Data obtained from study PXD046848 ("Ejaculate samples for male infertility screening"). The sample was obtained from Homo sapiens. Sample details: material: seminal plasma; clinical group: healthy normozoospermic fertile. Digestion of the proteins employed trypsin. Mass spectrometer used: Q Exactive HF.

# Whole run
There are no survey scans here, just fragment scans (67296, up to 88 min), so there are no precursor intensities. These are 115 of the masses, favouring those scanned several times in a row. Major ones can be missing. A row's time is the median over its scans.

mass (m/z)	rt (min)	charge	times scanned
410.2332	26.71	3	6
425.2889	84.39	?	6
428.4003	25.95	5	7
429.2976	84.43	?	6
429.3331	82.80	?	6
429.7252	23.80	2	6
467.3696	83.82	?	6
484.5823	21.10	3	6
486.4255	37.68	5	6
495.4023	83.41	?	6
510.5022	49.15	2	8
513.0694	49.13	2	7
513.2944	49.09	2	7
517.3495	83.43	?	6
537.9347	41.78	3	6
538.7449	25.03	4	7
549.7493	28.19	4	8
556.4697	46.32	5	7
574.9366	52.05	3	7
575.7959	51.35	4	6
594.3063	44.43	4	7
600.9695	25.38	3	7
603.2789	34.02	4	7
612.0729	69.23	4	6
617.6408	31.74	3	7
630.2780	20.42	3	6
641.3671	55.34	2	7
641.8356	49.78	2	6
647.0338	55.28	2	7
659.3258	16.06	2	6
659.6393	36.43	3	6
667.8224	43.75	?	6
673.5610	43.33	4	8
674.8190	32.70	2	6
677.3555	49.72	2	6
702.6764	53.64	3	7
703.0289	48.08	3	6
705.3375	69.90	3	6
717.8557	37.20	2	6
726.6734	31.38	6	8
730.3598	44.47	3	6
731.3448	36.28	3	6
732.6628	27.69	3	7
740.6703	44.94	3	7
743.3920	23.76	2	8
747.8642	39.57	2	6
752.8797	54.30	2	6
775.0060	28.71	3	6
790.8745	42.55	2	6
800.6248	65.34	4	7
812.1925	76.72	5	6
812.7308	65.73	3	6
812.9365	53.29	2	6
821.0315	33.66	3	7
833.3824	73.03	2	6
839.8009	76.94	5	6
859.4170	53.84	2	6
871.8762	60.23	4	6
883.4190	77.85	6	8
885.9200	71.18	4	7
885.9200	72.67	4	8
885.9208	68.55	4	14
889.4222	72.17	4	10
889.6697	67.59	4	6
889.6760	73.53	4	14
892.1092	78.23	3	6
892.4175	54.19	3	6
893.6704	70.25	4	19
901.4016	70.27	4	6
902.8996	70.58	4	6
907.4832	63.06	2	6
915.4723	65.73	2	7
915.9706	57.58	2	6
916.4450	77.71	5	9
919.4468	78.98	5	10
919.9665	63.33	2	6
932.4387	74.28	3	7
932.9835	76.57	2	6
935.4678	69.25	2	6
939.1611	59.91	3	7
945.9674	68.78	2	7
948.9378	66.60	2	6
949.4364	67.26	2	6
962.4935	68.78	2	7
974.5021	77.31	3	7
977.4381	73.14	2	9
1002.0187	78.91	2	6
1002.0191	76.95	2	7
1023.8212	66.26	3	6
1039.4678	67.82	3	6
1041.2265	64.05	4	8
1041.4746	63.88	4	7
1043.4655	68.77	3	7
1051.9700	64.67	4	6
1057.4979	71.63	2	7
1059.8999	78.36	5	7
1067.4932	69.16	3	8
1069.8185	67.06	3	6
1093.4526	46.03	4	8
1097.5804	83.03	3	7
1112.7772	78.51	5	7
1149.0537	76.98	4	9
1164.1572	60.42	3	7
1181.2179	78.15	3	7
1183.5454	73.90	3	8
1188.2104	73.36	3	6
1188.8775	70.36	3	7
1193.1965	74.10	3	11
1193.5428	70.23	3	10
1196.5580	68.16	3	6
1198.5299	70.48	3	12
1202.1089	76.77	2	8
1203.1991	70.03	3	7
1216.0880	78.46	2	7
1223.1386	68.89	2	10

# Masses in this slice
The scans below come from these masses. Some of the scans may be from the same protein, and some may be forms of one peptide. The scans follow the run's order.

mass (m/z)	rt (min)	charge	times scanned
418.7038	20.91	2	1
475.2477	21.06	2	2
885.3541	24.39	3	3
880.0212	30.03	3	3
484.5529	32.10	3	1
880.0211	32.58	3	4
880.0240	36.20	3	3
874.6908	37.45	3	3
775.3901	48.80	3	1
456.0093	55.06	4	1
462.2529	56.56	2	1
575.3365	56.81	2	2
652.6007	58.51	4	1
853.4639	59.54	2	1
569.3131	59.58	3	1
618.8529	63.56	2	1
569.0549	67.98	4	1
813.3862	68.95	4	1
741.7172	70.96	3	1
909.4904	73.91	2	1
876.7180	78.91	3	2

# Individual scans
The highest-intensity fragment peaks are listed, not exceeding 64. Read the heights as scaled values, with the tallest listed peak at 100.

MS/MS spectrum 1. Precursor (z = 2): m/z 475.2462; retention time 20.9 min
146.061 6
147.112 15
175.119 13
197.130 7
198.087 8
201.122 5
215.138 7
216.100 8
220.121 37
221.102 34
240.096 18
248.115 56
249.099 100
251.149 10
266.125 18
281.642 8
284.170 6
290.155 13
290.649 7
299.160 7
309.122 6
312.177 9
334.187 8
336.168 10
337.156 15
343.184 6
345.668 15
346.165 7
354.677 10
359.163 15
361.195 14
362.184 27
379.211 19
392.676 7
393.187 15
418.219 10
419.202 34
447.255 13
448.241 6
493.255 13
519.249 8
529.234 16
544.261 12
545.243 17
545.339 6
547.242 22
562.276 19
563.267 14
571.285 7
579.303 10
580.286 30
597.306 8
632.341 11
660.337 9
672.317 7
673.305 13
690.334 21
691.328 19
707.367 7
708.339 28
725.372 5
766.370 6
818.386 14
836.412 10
Fragment assignments: [(175.119, "y1"), (379.211, "y3"), (836.412, "y10"), (201.122, "b2"), (571.285, "b8"), (362.184, "y3-17"), (418.219, "y4-18"), (419.202, "y4-17"), (818.386, "y10-18")]
Best candidate: LSGAGGAGGFR, 0.90

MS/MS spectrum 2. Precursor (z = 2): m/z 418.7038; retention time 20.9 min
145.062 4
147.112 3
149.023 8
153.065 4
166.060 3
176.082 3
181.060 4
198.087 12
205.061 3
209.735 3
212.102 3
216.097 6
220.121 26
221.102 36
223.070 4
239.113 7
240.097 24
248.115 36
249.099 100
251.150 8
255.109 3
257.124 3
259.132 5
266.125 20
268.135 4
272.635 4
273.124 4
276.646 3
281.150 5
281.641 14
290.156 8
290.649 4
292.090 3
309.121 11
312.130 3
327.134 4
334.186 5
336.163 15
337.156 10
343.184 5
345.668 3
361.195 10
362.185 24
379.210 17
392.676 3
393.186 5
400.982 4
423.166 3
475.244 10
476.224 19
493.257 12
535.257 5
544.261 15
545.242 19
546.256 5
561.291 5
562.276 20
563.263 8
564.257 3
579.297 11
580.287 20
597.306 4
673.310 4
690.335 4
Fragment assignments: none
Best candidate: unknown

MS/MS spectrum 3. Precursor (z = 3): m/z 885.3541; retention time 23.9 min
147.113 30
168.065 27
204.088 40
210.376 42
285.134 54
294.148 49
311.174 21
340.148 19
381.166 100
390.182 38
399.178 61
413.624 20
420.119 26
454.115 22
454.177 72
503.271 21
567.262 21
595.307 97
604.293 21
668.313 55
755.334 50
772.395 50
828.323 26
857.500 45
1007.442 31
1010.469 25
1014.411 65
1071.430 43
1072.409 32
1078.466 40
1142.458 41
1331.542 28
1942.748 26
Fragment assignments: [(147.113, "y1"), (294.148, "y2"), (454.177, "y3"), (567.262, "y4"), (668.313, "y5"), (1071.430, "y8"), (1142.458, "y9"), (285.134, "b2"), (399.178, "b3"), (595.307, "b5"), (755.334, "b6"), (1014.411, "b9"), (390.182, "y3-64"), (1078.466, "y9-64"), (381.166, "b3-18"), (311.174, "int(NPV)"), (420.119, "int(C(+57.02)GSD)")]
Best candidate: HFNPVC(+57.02)GSDM(+15.99)STYANEC(+57.02)TLC(+57.02)M(+15.99)K, 0.99

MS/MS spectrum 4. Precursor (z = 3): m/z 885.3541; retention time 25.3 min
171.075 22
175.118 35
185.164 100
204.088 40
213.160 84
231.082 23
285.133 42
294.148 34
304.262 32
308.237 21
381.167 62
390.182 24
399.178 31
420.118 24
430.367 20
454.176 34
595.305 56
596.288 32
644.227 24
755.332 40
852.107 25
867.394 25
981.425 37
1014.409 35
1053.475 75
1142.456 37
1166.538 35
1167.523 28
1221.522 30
Same precursor as scan 3. Shared peaks include that scan's b2, b3, b5, b6, b9, y2, y3 and y9.
Fragment assignments: [(294.148, "y2"), (454.176, "y3"), (1142.456, "y9"), (285.133, "b2"), (399.178, "b3"), (595.305, "b5"), (755.332, "b6"), (1014.409, "b9"), (390.182, "y3-64"), (381.167, "b3-18"), (420.118, "int(C(+57.02)GSD)")]
Best candidate: HFNPVC(+57.02)GSDM(+15.99)STYANEC(+57.02)TLC(+57.02)M(+15.99)K, 0.90

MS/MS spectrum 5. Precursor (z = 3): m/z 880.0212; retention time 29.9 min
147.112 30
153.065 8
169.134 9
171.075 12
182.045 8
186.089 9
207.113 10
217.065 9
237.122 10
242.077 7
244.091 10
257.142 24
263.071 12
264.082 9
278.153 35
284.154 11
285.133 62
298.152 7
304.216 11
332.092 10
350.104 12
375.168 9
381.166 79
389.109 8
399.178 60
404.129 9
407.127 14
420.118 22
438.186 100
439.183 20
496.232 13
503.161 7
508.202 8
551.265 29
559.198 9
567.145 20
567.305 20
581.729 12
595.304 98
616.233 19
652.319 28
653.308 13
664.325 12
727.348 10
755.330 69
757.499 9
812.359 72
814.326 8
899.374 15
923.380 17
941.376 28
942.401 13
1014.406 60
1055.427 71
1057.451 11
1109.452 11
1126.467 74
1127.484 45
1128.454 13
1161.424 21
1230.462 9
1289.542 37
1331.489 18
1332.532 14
Compared with scan 3, this peptide measures about 16.00 Da lighter. The peaks in common include that scan's b2, b3, b5, b6, b9 and y1. Shifted by that mass: that scan's y2 to 278.153, y3 to 438.186, y4 to 551.265, y5 to 652.319, y8 to 1055.427.
Fragment assignments: [(147.112, "y1"), (278.153, "y2"), (438.186, "y3"), (551.265, "y4"), (652.319, "y5"), (941.376, "y7"), (1055.427, "y8"), (1126.467, "y9"), (1289.542, "y10"), (285.133, "b2"), (399.178, "b3"), (496.232, "b4"), (595.304, "b5"), (298.152, "b5^2+"), (755.330, "b6"), (812.359, "b7"), (899.374, "b8"), (1014.406, "b9"), (1161.424, "b10"), (923.380, "y7-18"), (1109.452, "y9-17"), (381.166, "b3-18"), (1230.462, "b11-18"), (616.233, "b11-17^2+"), (1331.489, "b12-18"), (257.142, "a2"), (567.305, "a5"), (244.091, "int(NE)"), (263.071, "int(DM(+15.99))"), (375.168, "int(C(+57.02)TL)"), (420.118, "int(C(+57.02)GSD)")]
Best candidate: HFNPVC(+57.02)GSDM(+15.99)STYANEC(+57.02)TLC(+57.02)MK, 0.99

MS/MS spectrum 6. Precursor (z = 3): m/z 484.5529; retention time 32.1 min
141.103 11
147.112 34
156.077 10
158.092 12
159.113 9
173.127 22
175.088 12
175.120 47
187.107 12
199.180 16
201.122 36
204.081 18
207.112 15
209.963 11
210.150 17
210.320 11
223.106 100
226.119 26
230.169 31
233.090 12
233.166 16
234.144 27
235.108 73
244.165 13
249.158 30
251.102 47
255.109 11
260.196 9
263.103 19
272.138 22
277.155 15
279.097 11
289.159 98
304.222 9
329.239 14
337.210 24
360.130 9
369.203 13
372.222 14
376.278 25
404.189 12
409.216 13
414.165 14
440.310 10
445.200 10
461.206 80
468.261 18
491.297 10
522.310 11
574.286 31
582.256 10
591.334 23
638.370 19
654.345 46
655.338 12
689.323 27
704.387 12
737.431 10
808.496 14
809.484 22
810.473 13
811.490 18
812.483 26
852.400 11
Fragment assignments: [(175.120, "y1"), (289.159, "y2"), (404.189, "y3"), (461.206, "y4"), (574.286, "y5"), (689.323, "y6"), (852.400, "y7"), (251.102, "b2"), (414.165, "b3"), (158.092, "y1-17"), (272.138, "y2-17"), (233.090, "b2-18"), (582.256, "b5-18"), (223.106, "a2")]
Best candidate: SYYSVYDLGN(+0.98)NR, 0.65; else SYYSVYDLGNN(+0.98)R, 0.30
Positional isomers that this scan does not fully resolve.

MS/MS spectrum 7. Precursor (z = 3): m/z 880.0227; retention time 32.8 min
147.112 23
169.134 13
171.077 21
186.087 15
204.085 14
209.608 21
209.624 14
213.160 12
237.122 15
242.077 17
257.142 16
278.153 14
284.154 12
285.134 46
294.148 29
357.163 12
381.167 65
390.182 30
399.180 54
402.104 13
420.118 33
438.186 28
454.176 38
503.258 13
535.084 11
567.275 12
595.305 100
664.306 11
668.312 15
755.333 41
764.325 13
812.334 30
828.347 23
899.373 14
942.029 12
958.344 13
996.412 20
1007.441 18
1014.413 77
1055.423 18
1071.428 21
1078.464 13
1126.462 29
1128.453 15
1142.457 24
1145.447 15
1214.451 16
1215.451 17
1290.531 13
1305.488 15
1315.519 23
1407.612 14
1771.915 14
Same precursor as scan 5, but 3 min later. A modification may sit on another residue here, which would move the fragments between the two sites. The peaks in common include scan 5's b2, b3, b5, b6, b8, b9 and y1.
Fragment assignments: [(147.112, "y1"), (294.148, "y2"), (454.176, "y3"), (668.312, "y5"), (828.347, "y6"), (1071.428, "y8"), (1142.457, "y9"), (285.134, "b2"), (399.180, "b3"), (595.305, "b5"), (755.333, "b6"), (899.373, "b8"), (1014.413, "b9"), (1145.447, "b10"), (390.182, "y3-64"), (1078.464, "y9-64"), (381.167, "b3-18"), (996.412, "b9-18"), (1214.451, "b11-18"), (1215.451, "b11-17"), (1315.519, "b12-18"), (257.142, "a2"), (186.087, "int(AN)"), (420.118, "int(C(+57.02)GSD)")]
Best candidate: HFNPVC(+57.02)GSDMSTYANEC(+57.02)TLC(+57.02)M(+15.99)K, 0.99

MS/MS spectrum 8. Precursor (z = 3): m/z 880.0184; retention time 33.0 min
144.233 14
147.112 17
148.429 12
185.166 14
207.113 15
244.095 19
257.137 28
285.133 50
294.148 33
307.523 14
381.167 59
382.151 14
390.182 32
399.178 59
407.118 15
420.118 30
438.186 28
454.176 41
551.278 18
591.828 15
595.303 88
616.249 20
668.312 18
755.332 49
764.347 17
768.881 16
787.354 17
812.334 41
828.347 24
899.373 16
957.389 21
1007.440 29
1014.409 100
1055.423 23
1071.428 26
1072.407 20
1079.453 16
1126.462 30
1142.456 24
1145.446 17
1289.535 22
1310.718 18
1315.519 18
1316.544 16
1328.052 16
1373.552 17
Same precursor as scan 5, but 3 min later. A modification may sit on another residue here, which would move the fragments between the two sites. The peaks in common include scan 5's b2, b3, b5, b6, b8, b9 and y1.
Fragment assignments: [(147.112, "y1"), (294.148, "y2"), (454.176, "y3"), (668.312, "y5"), (828.347, "y6"), (957.389, "y7"), (1071.428, "y8"), (1142.456, "y9"), (285.133, "b2"), (399.178, "b3"), (595.303, "b5"), (755.332, "b6"), (899.373, "b8"), (1014.409, "b9"), (1145.446, "b10"), (390.182, "y3-64"), (764.347, "y6-64"), (381.167, "b3-18"), (382.151, "b3-17"), (1315.519, "b12-18"), (257.137, "a2"), (244.095, "int(NE)"), (420.118, "int(C(+57.02)GSD)")]
Best candidate: HFNPVC(+57.02)GSDMSTYANEC(+57.02)TLC(+57.02)M(+15.99)K, 0.99

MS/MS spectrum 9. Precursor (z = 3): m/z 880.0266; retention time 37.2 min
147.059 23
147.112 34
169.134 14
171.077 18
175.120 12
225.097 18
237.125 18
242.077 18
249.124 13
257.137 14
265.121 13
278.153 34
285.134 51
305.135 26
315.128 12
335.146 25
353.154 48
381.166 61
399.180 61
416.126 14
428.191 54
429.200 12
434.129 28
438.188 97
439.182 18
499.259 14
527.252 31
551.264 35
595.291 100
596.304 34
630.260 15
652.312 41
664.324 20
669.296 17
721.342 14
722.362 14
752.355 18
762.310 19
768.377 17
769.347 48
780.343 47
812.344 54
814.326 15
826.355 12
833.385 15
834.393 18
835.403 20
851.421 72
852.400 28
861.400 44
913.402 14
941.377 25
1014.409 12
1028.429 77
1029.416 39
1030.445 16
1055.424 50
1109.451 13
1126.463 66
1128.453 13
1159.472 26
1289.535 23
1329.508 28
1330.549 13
Same precursor as scan 7, but 4 min later. A modification may sit on another residue here, which would move the fragments between the two sites. Shared peaks include scan 7's b2, b3, b5, b9 and y1.
Fragment assignments: [(147.112, "y1"), (278.153, "y2"), (438.188, "y3"), (551.264, "y4"), (652.312, "y5"), (941.377, "y7"), (1055.424, "y8"), (1126.463, "y9"), (1289.535, "y10"), (285.134, "b2"), (399.180, "b3"), (595.291, "b5"), (812.344, "b7"), (1014.409, "b9"), (1109.451, "y9-17"), (381.166, "b3-18"), (257.137, "a2"), (315.128, "int(ANE)")]
Best candidate: HFNPVC(+57.02)GSDM(+15.99)STYANEC(+57.02)TLC(+57.02)MK, 0.90

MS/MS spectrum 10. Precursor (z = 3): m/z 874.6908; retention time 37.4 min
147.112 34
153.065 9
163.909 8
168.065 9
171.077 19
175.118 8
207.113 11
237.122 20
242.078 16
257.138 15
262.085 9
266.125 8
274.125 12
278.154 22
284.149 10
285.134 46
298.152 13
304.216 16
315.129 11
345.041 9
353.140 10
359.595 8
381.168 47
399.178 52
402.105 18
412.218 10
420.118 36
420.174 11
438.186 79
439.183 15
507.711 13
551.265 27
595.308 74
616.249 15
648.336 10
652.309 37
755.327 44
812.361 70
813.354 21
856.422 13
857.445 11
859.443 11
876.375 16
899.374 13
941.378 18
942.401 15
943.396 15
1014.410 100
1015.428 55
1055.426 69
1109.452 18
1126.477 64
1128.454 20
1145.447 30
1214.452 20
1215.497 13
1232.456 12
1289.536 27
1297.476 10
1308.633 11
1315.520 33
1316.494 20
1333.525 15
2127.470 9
Relative to scan 8, this peptide measures about 15.98 Da lighter. Recurring here: that scan's b2, b3, b5, b6, b8, b9, b10 and y1. Moved by the same mass: that scan's y3 to 438.186, y8 to 1055.426, y9 to 1126.477.
Fragment assignments: [(147.112, "y1"), (278.154, "y2"), (438.186, "y3"), (551.265, "y4"), (652.309, "y5"), (941.378, "y7"), (1055.426, "y8"), (1126.477, "y9"), (1289.536, "y10"), (285.134, "b2"), (399.178, "b3"), (595.308, "b5"), (298.152, "b5^2+"), (755.327, "b6"), (812.361, "b7"), (899.374, "b8"), (1014.410, "b9"), (507.711, "b9^2+"), (1145.447, "b10"), (1333.525, "b12"), (420.174, "y3-18"), (1109.452, "y9-17"), (381.168, "b3-18"), (1214.452, "b11-18"), (1315.520, "b12-18"), (1316.494, "b12-17"), (257.138, "a2"), (262.085, "int(C(+57.02)T)"), (315.129, "int(ANE)"), (420.118, "int(C(+57.02)GSD)")]
Best candidate: HFNPVC(+57.02)GSDMSTYANEC(+57.02)TLC(+57.02)MK, 0.99

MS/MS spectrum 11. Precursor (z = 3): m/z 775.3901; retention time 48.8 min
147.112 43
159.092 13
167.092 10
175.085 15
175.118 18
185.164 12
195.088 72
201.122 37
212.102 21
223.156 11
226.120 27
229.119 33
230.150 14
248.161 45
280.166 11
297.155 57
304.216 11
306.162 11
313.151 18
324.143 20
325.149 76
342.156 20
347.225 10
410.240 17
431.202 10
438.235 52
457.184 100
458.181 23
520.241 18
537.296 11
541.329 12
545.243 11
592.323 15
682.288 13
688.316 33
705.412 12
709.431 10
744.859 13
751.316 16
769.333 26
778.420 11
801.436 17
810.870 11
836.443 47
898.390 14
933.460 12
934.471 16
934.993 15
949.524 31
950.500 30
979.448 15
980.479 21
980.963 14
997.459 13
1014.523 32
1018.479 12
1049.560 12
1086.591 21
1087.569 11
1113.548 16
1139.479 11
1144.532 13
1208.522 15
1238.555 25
Fragment assignments: [(147.112, "y1"), (248.161, "y2"), (347.225, "y3"), (592.323, "y6"), (705.412, "y7"), (836.443, "y8"), (949.524, "y9"), (1086.591, "y10"), (778.420, "y14^2+"), (195.088, "b2"), (342.156, "b3"), (457.184, "b4"), (682.288, "b6"), (769.333, "b7"), (979.448, "b9"), (1139.479, "b10"), (1238.555, "b11"), (688.316, "b12^2+"), (744.859, "b13^2+"), (230.150, "y2-18"), (324.143, "b3-18"), (751.316, "b7-18"), (980.479, "b18-18^2+"), (980.963, "b18-17^2+"), (167.092, "a2"), (201.122, "int(LS)"), (226.120, "int(PQ)"), (313.151, "int(PQS)")]
Best candidate: HGFDPQSPLC(+57.02)VHIMLSGTVTK, 0.99

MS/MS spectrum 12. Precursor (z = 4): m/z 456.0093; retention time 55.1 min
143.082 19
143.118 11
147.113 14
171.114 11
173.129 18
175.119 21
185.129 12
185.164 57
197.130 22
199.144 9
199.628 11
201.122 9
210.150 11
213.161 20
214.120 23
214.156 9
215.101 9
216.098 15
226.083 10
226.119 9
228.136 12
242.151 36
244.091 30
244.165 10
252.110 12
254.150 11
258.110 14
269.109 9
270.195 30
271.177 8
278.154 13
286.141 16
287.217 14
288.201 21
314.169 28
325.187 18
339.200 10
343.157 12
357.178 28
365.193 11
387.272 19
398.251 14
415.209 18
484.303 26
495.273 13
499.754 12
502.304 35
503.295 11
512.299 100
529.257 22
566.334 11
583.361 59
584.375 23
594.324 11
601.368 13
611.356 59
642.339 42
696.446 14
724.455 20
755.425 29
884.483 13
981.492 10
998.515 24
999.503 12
Fragment assignments: [(175.119, "y1"), (288.201, "y2"), (242.151, "y5^3+"), (270.195, "b2"), (998.515, "b9"), (642.339, "b11^2+"), (271.177, "y2-17"), (981.492, "b9-17")]
Best candidate: RLTNLSSPEVWHLLR, 0.90

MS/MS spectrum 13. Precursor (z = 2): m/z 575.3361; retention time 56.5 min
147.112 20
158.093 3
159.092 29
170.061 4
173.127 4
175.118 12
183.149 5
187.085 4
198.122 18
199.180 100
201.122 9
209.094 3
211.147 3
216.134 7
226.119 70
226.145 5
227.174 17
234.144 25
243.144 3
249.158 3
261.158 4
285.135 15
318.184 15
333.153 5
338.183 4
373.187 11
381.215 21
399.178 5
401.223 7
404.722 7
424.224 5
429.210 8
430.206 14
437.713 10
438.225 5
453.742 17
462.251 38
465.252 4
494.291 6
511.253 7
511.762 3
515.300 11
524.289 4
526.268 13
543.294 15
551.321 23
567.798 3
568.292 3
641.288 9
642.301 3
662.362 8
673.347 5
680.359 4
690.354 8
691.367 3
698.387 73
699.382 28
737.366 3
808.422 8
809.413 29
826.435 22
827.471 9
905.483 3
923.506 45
Fragment assignments: [(147.112, "y1"), (234.144, "y2"), (381.215, "y3"), (494.291, "y4"), (551.321, "y5"), (698.387, "y6"), (826.435, "y7"), (923.506, "y8"), (462.251, "y8^2+"), (227.174, "b2"), (216.134, "y2-18"), (808.422, "y7-18"), (809.413, "y7-17"), (404.722, "y7-18^2+"), (905.483, "y8-18"), (453.742, "y8-17^2+"), (199.180, "a2"), (198.122, "int(PQ-28)"), (226.119, "int(PQ)"), (261.158, "int(LF)"), (333.153, "int(QFG)"), (373.187, "int(PQF)"), (430.206, "int(PQFG)"), (543.294, "int(PQFGL)"), (690.354, "int(PQFGLF)")]
Best candidate: LIPQFGLFSK, 0.99

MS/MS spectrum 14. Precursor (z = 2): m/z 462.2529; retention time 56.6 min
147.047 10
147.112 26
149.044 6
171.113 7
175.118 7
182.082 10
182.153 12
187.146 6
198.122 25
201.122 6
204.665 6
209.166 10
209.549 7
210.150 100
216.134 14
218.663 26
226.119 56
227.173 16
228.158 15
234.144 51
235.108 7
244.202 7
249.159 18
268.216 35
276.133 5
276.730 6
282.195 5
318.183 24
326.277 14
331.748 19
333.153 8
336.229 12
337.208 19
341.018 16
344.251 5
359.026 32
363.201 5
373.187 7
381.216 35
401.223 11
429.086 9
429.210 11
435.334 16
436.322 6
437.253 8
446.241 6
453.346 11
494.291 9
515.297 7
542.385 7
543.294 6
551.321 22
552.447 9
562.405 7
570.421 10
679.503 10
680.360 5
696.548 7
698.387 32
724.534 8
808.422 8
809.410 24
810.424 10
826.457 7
Against scan 13, this peptide measures about 226.17 Da lighter. Shared peaks include scan 13's y1, y2, y3, y4, y5 and y6.
Fragment assignments: [(147.112, "y1"), (234.144, "y2"), (381.216, "y3"), (494.291, "y4"), (551.321, "y5"), (698.387, "y6"), (826.457, "y7"), (226.119, "b2"), (373.187, "b3"), (543.294, "b5"), (216.134, "y2-18"), (363.201, "y3-18"), (808.422, "y7-18"), (809.410, "y7-17"), (198.122, "a2"), (515.297, "a5"), (318.183, "int(FGL)"), (333.153, "int(QFG)"), (446.241, "int(QFGL)")]
Best candidate: PQFGLFSK, 0.99

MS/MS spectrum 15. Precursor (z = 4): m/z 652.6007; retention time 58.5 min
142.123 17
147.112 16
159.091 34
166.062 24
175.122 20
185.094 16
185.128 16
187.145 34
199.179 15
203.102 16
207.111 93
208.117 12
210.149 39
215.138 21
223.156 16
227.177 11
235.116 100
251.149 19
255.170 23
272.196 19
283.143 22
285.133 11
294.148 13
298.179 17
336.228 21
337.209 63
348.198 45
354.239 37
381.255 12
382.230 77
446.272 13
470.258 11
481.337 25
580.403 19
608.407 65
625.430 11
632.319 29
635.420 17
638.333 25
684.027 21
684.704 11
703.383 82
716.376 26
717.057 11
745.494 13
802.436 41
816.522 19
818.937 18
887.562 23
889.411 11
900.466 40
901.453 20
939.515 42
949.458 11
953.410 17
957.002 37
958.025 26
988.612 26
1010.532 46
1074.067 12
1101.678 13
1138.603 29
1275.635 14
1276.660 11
Fragment assignments: [(175.122, "y1"), (446.272, "y4"), (703.383, "y7"), (802.436, "y8"), (939.515, "y9"), (470.258, "y9^2+"), (1010.532, "y10"), (1138.603, "y11"), (1275.635, "y12"), (638.333, "y12^2+"), (818.937, "y15^2+"), (900.466, "y16^2+"), (957.002, "y17^2+"), (684.027, "y18^3+"), (1074.067, "y19^2+"), (716.376, "y19^3+"), (348.198, "b3"), (207.111, "a2")]
Best candidate: YALLPHLYTLFHQAHVAGETVAR, 0.99

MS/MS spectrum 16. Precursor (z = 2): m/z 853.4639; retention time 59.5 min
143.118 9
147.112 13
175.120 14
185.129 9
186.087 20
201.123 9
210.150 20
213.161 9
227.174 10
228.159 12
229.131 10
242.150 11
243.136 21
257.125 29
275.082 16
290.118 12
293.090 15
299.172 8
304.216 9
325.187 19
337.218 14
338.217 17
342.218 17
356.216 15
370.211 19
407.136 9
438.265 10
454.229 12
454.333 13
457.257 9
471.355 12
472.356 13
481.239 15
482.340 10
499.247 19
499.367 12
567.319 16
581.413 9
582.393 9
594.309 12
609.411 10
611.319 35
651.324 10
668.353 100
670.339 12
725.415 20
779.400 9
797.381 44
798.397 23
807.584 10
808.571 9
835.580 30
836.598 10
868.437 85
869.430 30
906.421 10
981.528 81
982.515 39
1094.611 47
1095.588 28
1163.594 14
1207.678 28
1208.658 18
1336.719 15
Fragment assignments: [(175.120, "y1"), (457.257, "y5"), (611.319, "y7"), (668.353, "y8"), (797.381, "y9"), (868.437, "y10"), (981.528, "y11"), (1094.611, "y12"), (1207.678, "y13"), (1336.719, "y14"), (186.087, "b3"), (257.125, "b4"), (370.211, "b5"), (499.247, "b6"), (725.415, "b8"), (1095.588, "b12"), (594.309, "y7-17"), (651.324, "y8-17"), (481.239, "b6-18"), (229.131, "a4"), (185.129, "int(AL)"), (227.174, "int(LL)"), (242.150, "int(GAL)"), (243.136, "int(LE)"), (299.172, "int(GGAL)"), (356.216, "int(LEL)")]
Best candidate: AGGALELLLAEGPGPAGGR, 0.99

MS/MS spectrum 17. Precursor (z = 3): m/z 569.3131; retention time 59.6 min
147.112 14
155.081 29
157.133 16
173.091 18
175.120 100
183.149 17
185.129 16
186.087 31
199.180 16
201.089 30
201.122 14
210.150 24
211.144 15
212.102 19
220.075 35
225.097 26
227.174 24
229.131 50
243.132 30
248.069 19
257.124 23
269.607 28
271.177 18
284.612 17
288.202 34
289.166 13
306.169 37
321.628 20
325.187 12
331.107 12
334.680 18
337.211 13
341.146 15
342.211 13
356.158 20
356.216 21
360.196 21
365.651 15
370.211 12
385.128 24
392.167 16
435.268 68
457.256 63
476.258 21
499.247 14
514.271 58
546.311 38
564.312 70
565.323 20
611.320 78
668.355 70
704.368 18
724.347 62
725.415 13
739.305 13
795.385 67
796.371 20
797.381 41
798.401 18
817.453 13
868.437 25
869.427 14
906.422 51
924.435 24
Same neutral mass as scan 16, at another charge and at about the same time. Recurring here: scan 16's b6, b8, y1, y5, y7, y8, y9 and y10.
Fragment assignments: [(175.120, "y1"), (289.166, "y3"), (360.196, "y4"), (457.256, "y5"), (229.131, "y5^2+"), (514.271, "y6"), (611.320, "y7"), (306.169, "y7^2+"), (668.355, "y8"), (334.680, "y8^2+"), (797.381, "y9"), (868.437, "y10"), (186.087, "b3"), (257.124, "b4"), (370.211, "b5"), (499.247, "b6"), (725.415, "b8"), (212.102, "int(GPG)"), (341.146, "int(EGPG)")]
Best candidate: AGGALELLLAEGPGPAGGR, 0.99

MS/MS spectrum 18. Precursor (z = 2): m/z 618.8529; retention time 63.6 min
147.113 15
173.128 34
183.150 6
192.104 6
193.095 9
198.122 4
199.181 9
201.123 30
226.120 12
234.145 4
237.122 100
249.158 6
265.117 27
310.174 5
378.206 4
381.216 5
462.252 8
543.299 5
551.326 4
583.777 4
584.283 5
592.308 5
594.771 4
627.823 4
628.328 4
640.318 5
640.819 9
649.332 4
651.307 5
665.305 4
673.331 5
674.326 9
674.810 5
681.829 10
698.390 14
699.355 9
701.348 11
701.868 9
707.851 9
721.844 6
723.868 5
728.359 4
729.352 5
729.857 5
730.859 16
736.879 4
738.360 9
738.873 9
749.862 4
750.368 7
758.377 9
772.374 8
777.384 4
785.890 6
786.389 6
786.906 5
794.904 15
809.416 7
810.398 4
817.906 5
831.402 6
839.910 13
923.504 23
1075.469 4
Compared with scan 13, the neutral mass is about 87.03 Da heavier. The peaks in common include that scan's y1, y2, y3, y5, y6, y8 and y8^2+.
Fragment assignments: [(147.113, "y1"), (234.145, "y2"), (381.216, "y3"), (551.326, "y5"), (698.390, "y6"), (923.504, "y8"), (462.252, "y8^2+"), (201.123, "b2"), (809.416, "y7-17"), (173.128, "a2")]
Best candidate: SLIPQFGLFSK, 0.99

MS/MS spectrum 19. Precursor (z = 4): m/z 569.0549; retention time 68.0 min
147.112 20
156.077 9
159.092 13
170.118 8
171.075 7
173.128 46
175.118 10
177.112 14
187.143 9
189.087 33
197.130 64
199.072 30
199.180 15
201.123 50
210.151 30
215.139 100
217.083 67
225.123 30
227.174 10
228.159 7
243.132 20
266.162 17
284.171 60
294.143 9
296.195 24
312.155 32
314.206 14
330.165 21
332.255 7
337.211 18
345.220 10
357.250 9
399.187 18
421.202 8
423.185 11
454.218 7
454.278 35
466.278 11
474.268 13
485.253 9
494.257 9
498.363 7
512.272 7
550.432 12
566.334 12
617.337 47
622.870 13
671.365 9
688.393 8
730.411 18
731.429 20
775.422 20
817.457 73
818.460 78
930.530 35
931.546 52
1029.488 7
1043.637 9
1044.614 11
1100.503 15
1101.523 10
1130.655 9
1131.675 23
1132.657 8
Fragment assignments: [(175.118, "y1"), (345.220, "y3"), (474.268, "y4"), (688.393, "y6"), (775.422, "y7"), (622.870, "y12^2+"), (485.253, "b4"), (243.132, "b4^2+"), (671.365, "b6"), (1029.488, "b9"), (1100.503, "b10"), (159.092, "immonium W")]
Best candidate: FVTHVSDWGALATISTLEAVR, 0.90
Probable second peptide in the scan: ELSELSLLSLYGIHK (3+, m/z 567.99): y1 147.112, y2 284.171, b3 330.165, y4 454.278, y5 617.337, y7 817.457, y10 1130.655

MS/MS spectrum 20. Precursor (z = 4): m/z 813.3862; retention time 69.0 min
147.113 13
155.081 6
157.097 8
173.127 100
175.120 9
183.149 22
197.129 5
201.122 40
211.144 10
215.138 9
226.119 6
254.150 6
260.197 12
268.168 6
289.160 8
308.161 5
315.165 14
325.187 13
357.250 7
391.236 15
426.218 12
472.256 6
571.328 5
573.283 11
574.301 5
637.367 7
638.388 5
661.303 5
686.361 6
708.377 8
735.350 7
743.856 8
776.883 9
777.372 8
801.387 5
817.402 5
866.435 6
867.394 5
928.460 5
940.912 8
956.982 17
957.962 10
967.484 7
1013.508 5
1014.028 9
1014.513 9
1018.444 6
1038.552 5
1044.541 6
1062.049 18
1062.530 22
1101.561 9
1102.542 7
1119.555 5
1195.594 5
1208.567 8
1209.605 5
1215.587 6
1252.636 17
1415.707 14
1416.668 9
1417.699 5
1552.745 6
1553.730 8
Fragment assignments: [(175.120, "y1"), (289.160, "y2"), (426.218, "y3"), (573.283, "y4"), (686.361, "y5"), (1044.541, "y8"), (1101.561, "y9"), (1215.587, "y10"), (940.912, "y15^2+"), (157.097, "b2"), (226.119, "b3-18"), (325.187, "b4-18")]
Best candidate: GVSVGPILSSSASDIFC(+57.02)DNENGPNFLFHNR, 0.90
Probable second peptide in the scan: SINPLGGFVHYGEVTNDFVMLK (3+, m/z 813.08): y1 147.113, b2 201.122, y2 260.197, b3 315.165, y3 391.236, y5 637.367, y7 866.435, y8 967.484, y10 1195.594, y13 1552.745

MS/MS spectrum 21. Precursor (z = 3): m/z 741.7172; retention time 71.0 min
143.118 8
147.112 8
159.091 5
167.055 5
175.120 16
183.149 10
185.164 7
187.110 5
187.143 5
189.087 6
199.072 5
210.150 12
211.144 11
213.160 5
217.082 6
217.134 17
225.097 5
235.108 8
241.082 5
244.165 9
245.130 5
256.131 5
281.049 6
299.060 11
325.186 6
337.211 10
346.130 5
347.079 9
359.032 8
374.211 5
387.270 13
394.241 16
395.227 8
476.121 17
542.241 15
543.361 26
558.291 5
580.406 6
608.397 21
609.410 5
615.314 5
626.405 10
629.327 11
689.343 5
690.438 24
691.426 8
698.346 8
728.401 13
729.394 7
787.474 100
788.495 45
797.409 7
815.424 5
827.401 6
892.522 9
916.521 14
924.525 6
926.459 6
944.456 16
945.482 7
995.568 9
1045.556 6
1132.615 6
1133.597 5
Fragment assignments: [(175.120, "y1"), (387.270, "y3"), (543.361, "y5"), (690.438, "y6"), (787.474, "y7"), (394.241, "y7^2+"), (916.521, "y8"), (1045.556, "y9"), (1132.615, "y10"), (256.131, "b3"), (629.327, "b6"), (815.424, "b8"), (944.456, "b9"), (337.211, "y6-17^2+"), (558.291, "y10-17^2+"), (698.346, "b7-18"), (797.409, "b8-18"), (926.459, "b9-18"), (183.149, "int(PL-28)"), (185.164, "int(VI-28)"), (189.087, "int(SE-28)"), (199.072, "int(SE-18)"), (211.144, "int(PL)"), (213.160, "int(VI)"), (217.082, "int(SE)"), (217.134, "int(PF-28)"), (235.108, "int(FS)"), (245.130, "int(PF)"), (395.227, "int(PSPL)"), (689.343, "int(PLYSVE)")]
Best candidate: APSPLYSVEFSEEPFGVIVR, 0.99

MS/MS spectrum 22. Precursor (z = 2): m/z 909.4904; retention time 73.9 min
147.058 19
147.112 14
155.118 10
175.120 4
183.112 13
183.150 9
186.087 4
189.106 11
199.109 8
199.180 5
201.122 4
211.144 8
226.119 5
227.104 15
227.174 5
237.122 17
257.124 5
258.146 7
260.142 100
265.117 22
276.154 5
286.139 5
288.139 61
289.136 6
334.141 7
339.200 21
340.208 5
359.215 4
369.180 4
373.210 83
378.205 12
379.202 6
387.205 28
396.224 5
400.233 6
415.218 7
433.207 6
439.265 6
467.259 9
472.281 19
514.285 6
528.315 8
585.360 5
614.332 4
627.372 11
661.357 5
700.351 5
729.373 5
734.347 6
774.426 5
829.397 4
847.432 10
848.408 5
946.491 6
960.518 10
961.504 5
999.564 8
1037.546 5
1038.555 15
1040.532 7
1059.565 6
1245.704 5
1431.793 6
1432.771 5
Fragment assignments: [(147.112, "y1"), (276.154, "y2"), (373.210, "y3"), (472.281, "y4"), (585.360, "y5"), (999.564, "y9"), (1245.704, "y11"), (1431.793, "y13"), (288.139, "b2"), (387.205, "b3"), (258.146, "y2-18"), (147.058, "a1"), (260.142, "a2"), (359.215, "a3"), (199.109, "int(PE-28)"), (199.180, "int(LL-28)"), (227.104, "int(PE)"), (227.174, "int(LL)"), (286.139, "int(VGE)"), (334.141, "int(GEF)"), (415.218, "int(SDVL)"), (433.207, "int(VGEF)")]
Best candidate: C(+71.04)LVGEFVSDVLLVPEK, 0.75; else other, 0.25

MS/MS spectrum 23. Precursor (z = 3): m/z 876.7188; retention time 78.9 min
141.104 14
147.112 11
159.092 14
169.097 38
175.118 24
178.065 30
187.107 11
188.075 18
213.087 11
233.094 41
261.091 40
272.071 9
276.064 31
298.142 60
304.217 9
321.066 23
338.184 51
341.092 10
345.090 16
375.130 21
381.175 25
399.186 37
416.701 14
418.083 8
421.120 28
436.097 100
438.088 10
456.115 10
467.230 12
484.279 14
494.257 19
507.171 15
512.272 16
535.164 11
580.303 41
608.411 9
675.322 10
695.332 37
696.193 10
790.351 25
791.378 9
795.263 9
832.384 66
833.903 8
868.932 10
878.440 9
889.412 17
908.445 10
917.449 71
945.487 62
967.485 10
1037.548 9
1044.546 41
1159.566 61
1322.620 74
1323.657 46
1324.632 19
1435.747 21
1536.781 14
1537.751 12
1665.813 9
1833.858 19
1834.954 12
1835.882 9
Fragment assignments: [(175.118, "y1"), (338.184, "y2"), (467.230, "y3"), (580.303, "y4"), (695.332, "y5"), (832.384, "y6"), (416.701, "y6^2+"), (945.487, "y7"), (1044.546, "y8"), (1159.566, "y9"), (1322.620, "y10"), (1435.747, "y11"), (1536.781, "y12"), (1665.813, "y13"), (868.932, "y14^2+"), (917.449, "y15^2+"), (261.091, "b2"), (421.120, "b3"), (908.445, "y15-18^2+"), (233.094, "a2"), (141.104, "int(PA-28)"), (169.097, "int(PA)"), (276.064, "int(C(+57.02)D)"), (298.142, "int(PAE)"), (321.066, "int(C(+57.02)C(+57.02))"), (399.186, "int(PAET)"), (436.097, "int(C(+57.02)C(+57.02)D)"), (512.272, "int(PAETL)"), (535.164, "int(C(+57.02)C(+57.02)DV)")]
Best candidate: MEC(+57.02)C(+57.02)DVPAETLYDVLHDIEYR, 0.99

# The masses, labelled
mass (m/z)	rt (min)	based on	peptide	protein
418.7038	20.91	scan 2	unassigned	-
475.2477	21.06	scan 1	LSGAGGAGGFR	INA
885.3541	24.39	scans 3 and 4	HFNPVC(+57.02)GSDM(+15.99)STYANEC(+57.02)TLC(+57.02)M(+15.99)K	SPINK2
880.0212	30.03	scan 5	HFNPVC(+57.02)GSDM(+15.99)STYANEC(+57.02)TLC(+57.02)MK	SPINK2
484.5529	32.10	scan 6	SYYSVYDLGN(+0.98)NR (site uncertain)	PGC
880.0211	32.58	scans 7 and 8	HFNPVC(+57.02)GSDMSTYANEC(+57.02)TLC(+57.02)M(+15.99)K	SPINK2
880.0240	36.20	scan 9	HFNPVC(+57.02)GSDM(+15.99)STYANEC(+57.02)TLC(+57.02)MK	SPINK2
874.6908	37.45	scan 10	HFNPVC(+57.02)GSDMSTYANEC(+57.02)TLC(+57.02)MK	SPINK2
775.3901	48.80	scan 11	HGFDPQSPLC(+57.02)VHIMLSGTVTK	CREG1
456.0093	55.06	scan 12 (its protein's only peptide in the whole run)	RLTNLSSPEVWHLLR	XRCC3 (rests on one peptide)
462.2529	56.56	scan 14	PQFGLFSK	SPINK2
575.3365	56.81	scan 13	LIPQFGLFSK	SPINK2
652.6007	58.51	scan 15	YALLPHLYTLFHQAHVAGETVAR	GAA
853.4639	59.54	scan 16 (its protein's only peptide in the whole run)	AGGALELLLAEGPGPAGGR	METRN (rests on one peptide)
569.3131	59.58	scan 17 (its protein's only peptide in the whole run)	AGGALELLLAEGPGPAGGR	METRN (rests on one peptide)
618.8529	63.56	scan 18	SLIPQFGLFSK	SPINK2
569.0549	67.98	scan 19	FVTHVSDWGALATISTLEAVR	CREG1
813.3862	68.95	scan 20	GVSVGPILSSSASDIFC(+57.02)DNENGPNFLFHNR	CRTAC1
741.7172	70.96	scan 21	APSPLYSVEFSEEPFGVIVR	GAA
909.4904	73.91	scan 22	C(+71.04)LVGEFVSDVLLVPEK (uncertain)	APLP2, if the peptide is right
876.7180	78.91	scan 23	MEC(+57.02)C(+57.02)DVPAETLYDVLHDIEYR	STARD10

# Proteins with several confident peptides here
- Scans 3, 4, 5, 7, 8, 9, 10, 13, 14 and 18: 4 peptides of Serine protease inhibitor Kazal-type 2 (SPINK2, P20155). These scans cover residues 20-30 and 47-68 of its 84 residues.
- Scans 11 and 19: 2 peptides of Protein CREG1 (CREG1, O75629). These scans cover residues 61-81 and 138-158 of its 220 residues.
- Scans 15 and 21: 2 peptides of Lysosomal alpha-glucosidase (GAA, P10253). These scans cover residues 204-223 and 703-725 of its 952 residues.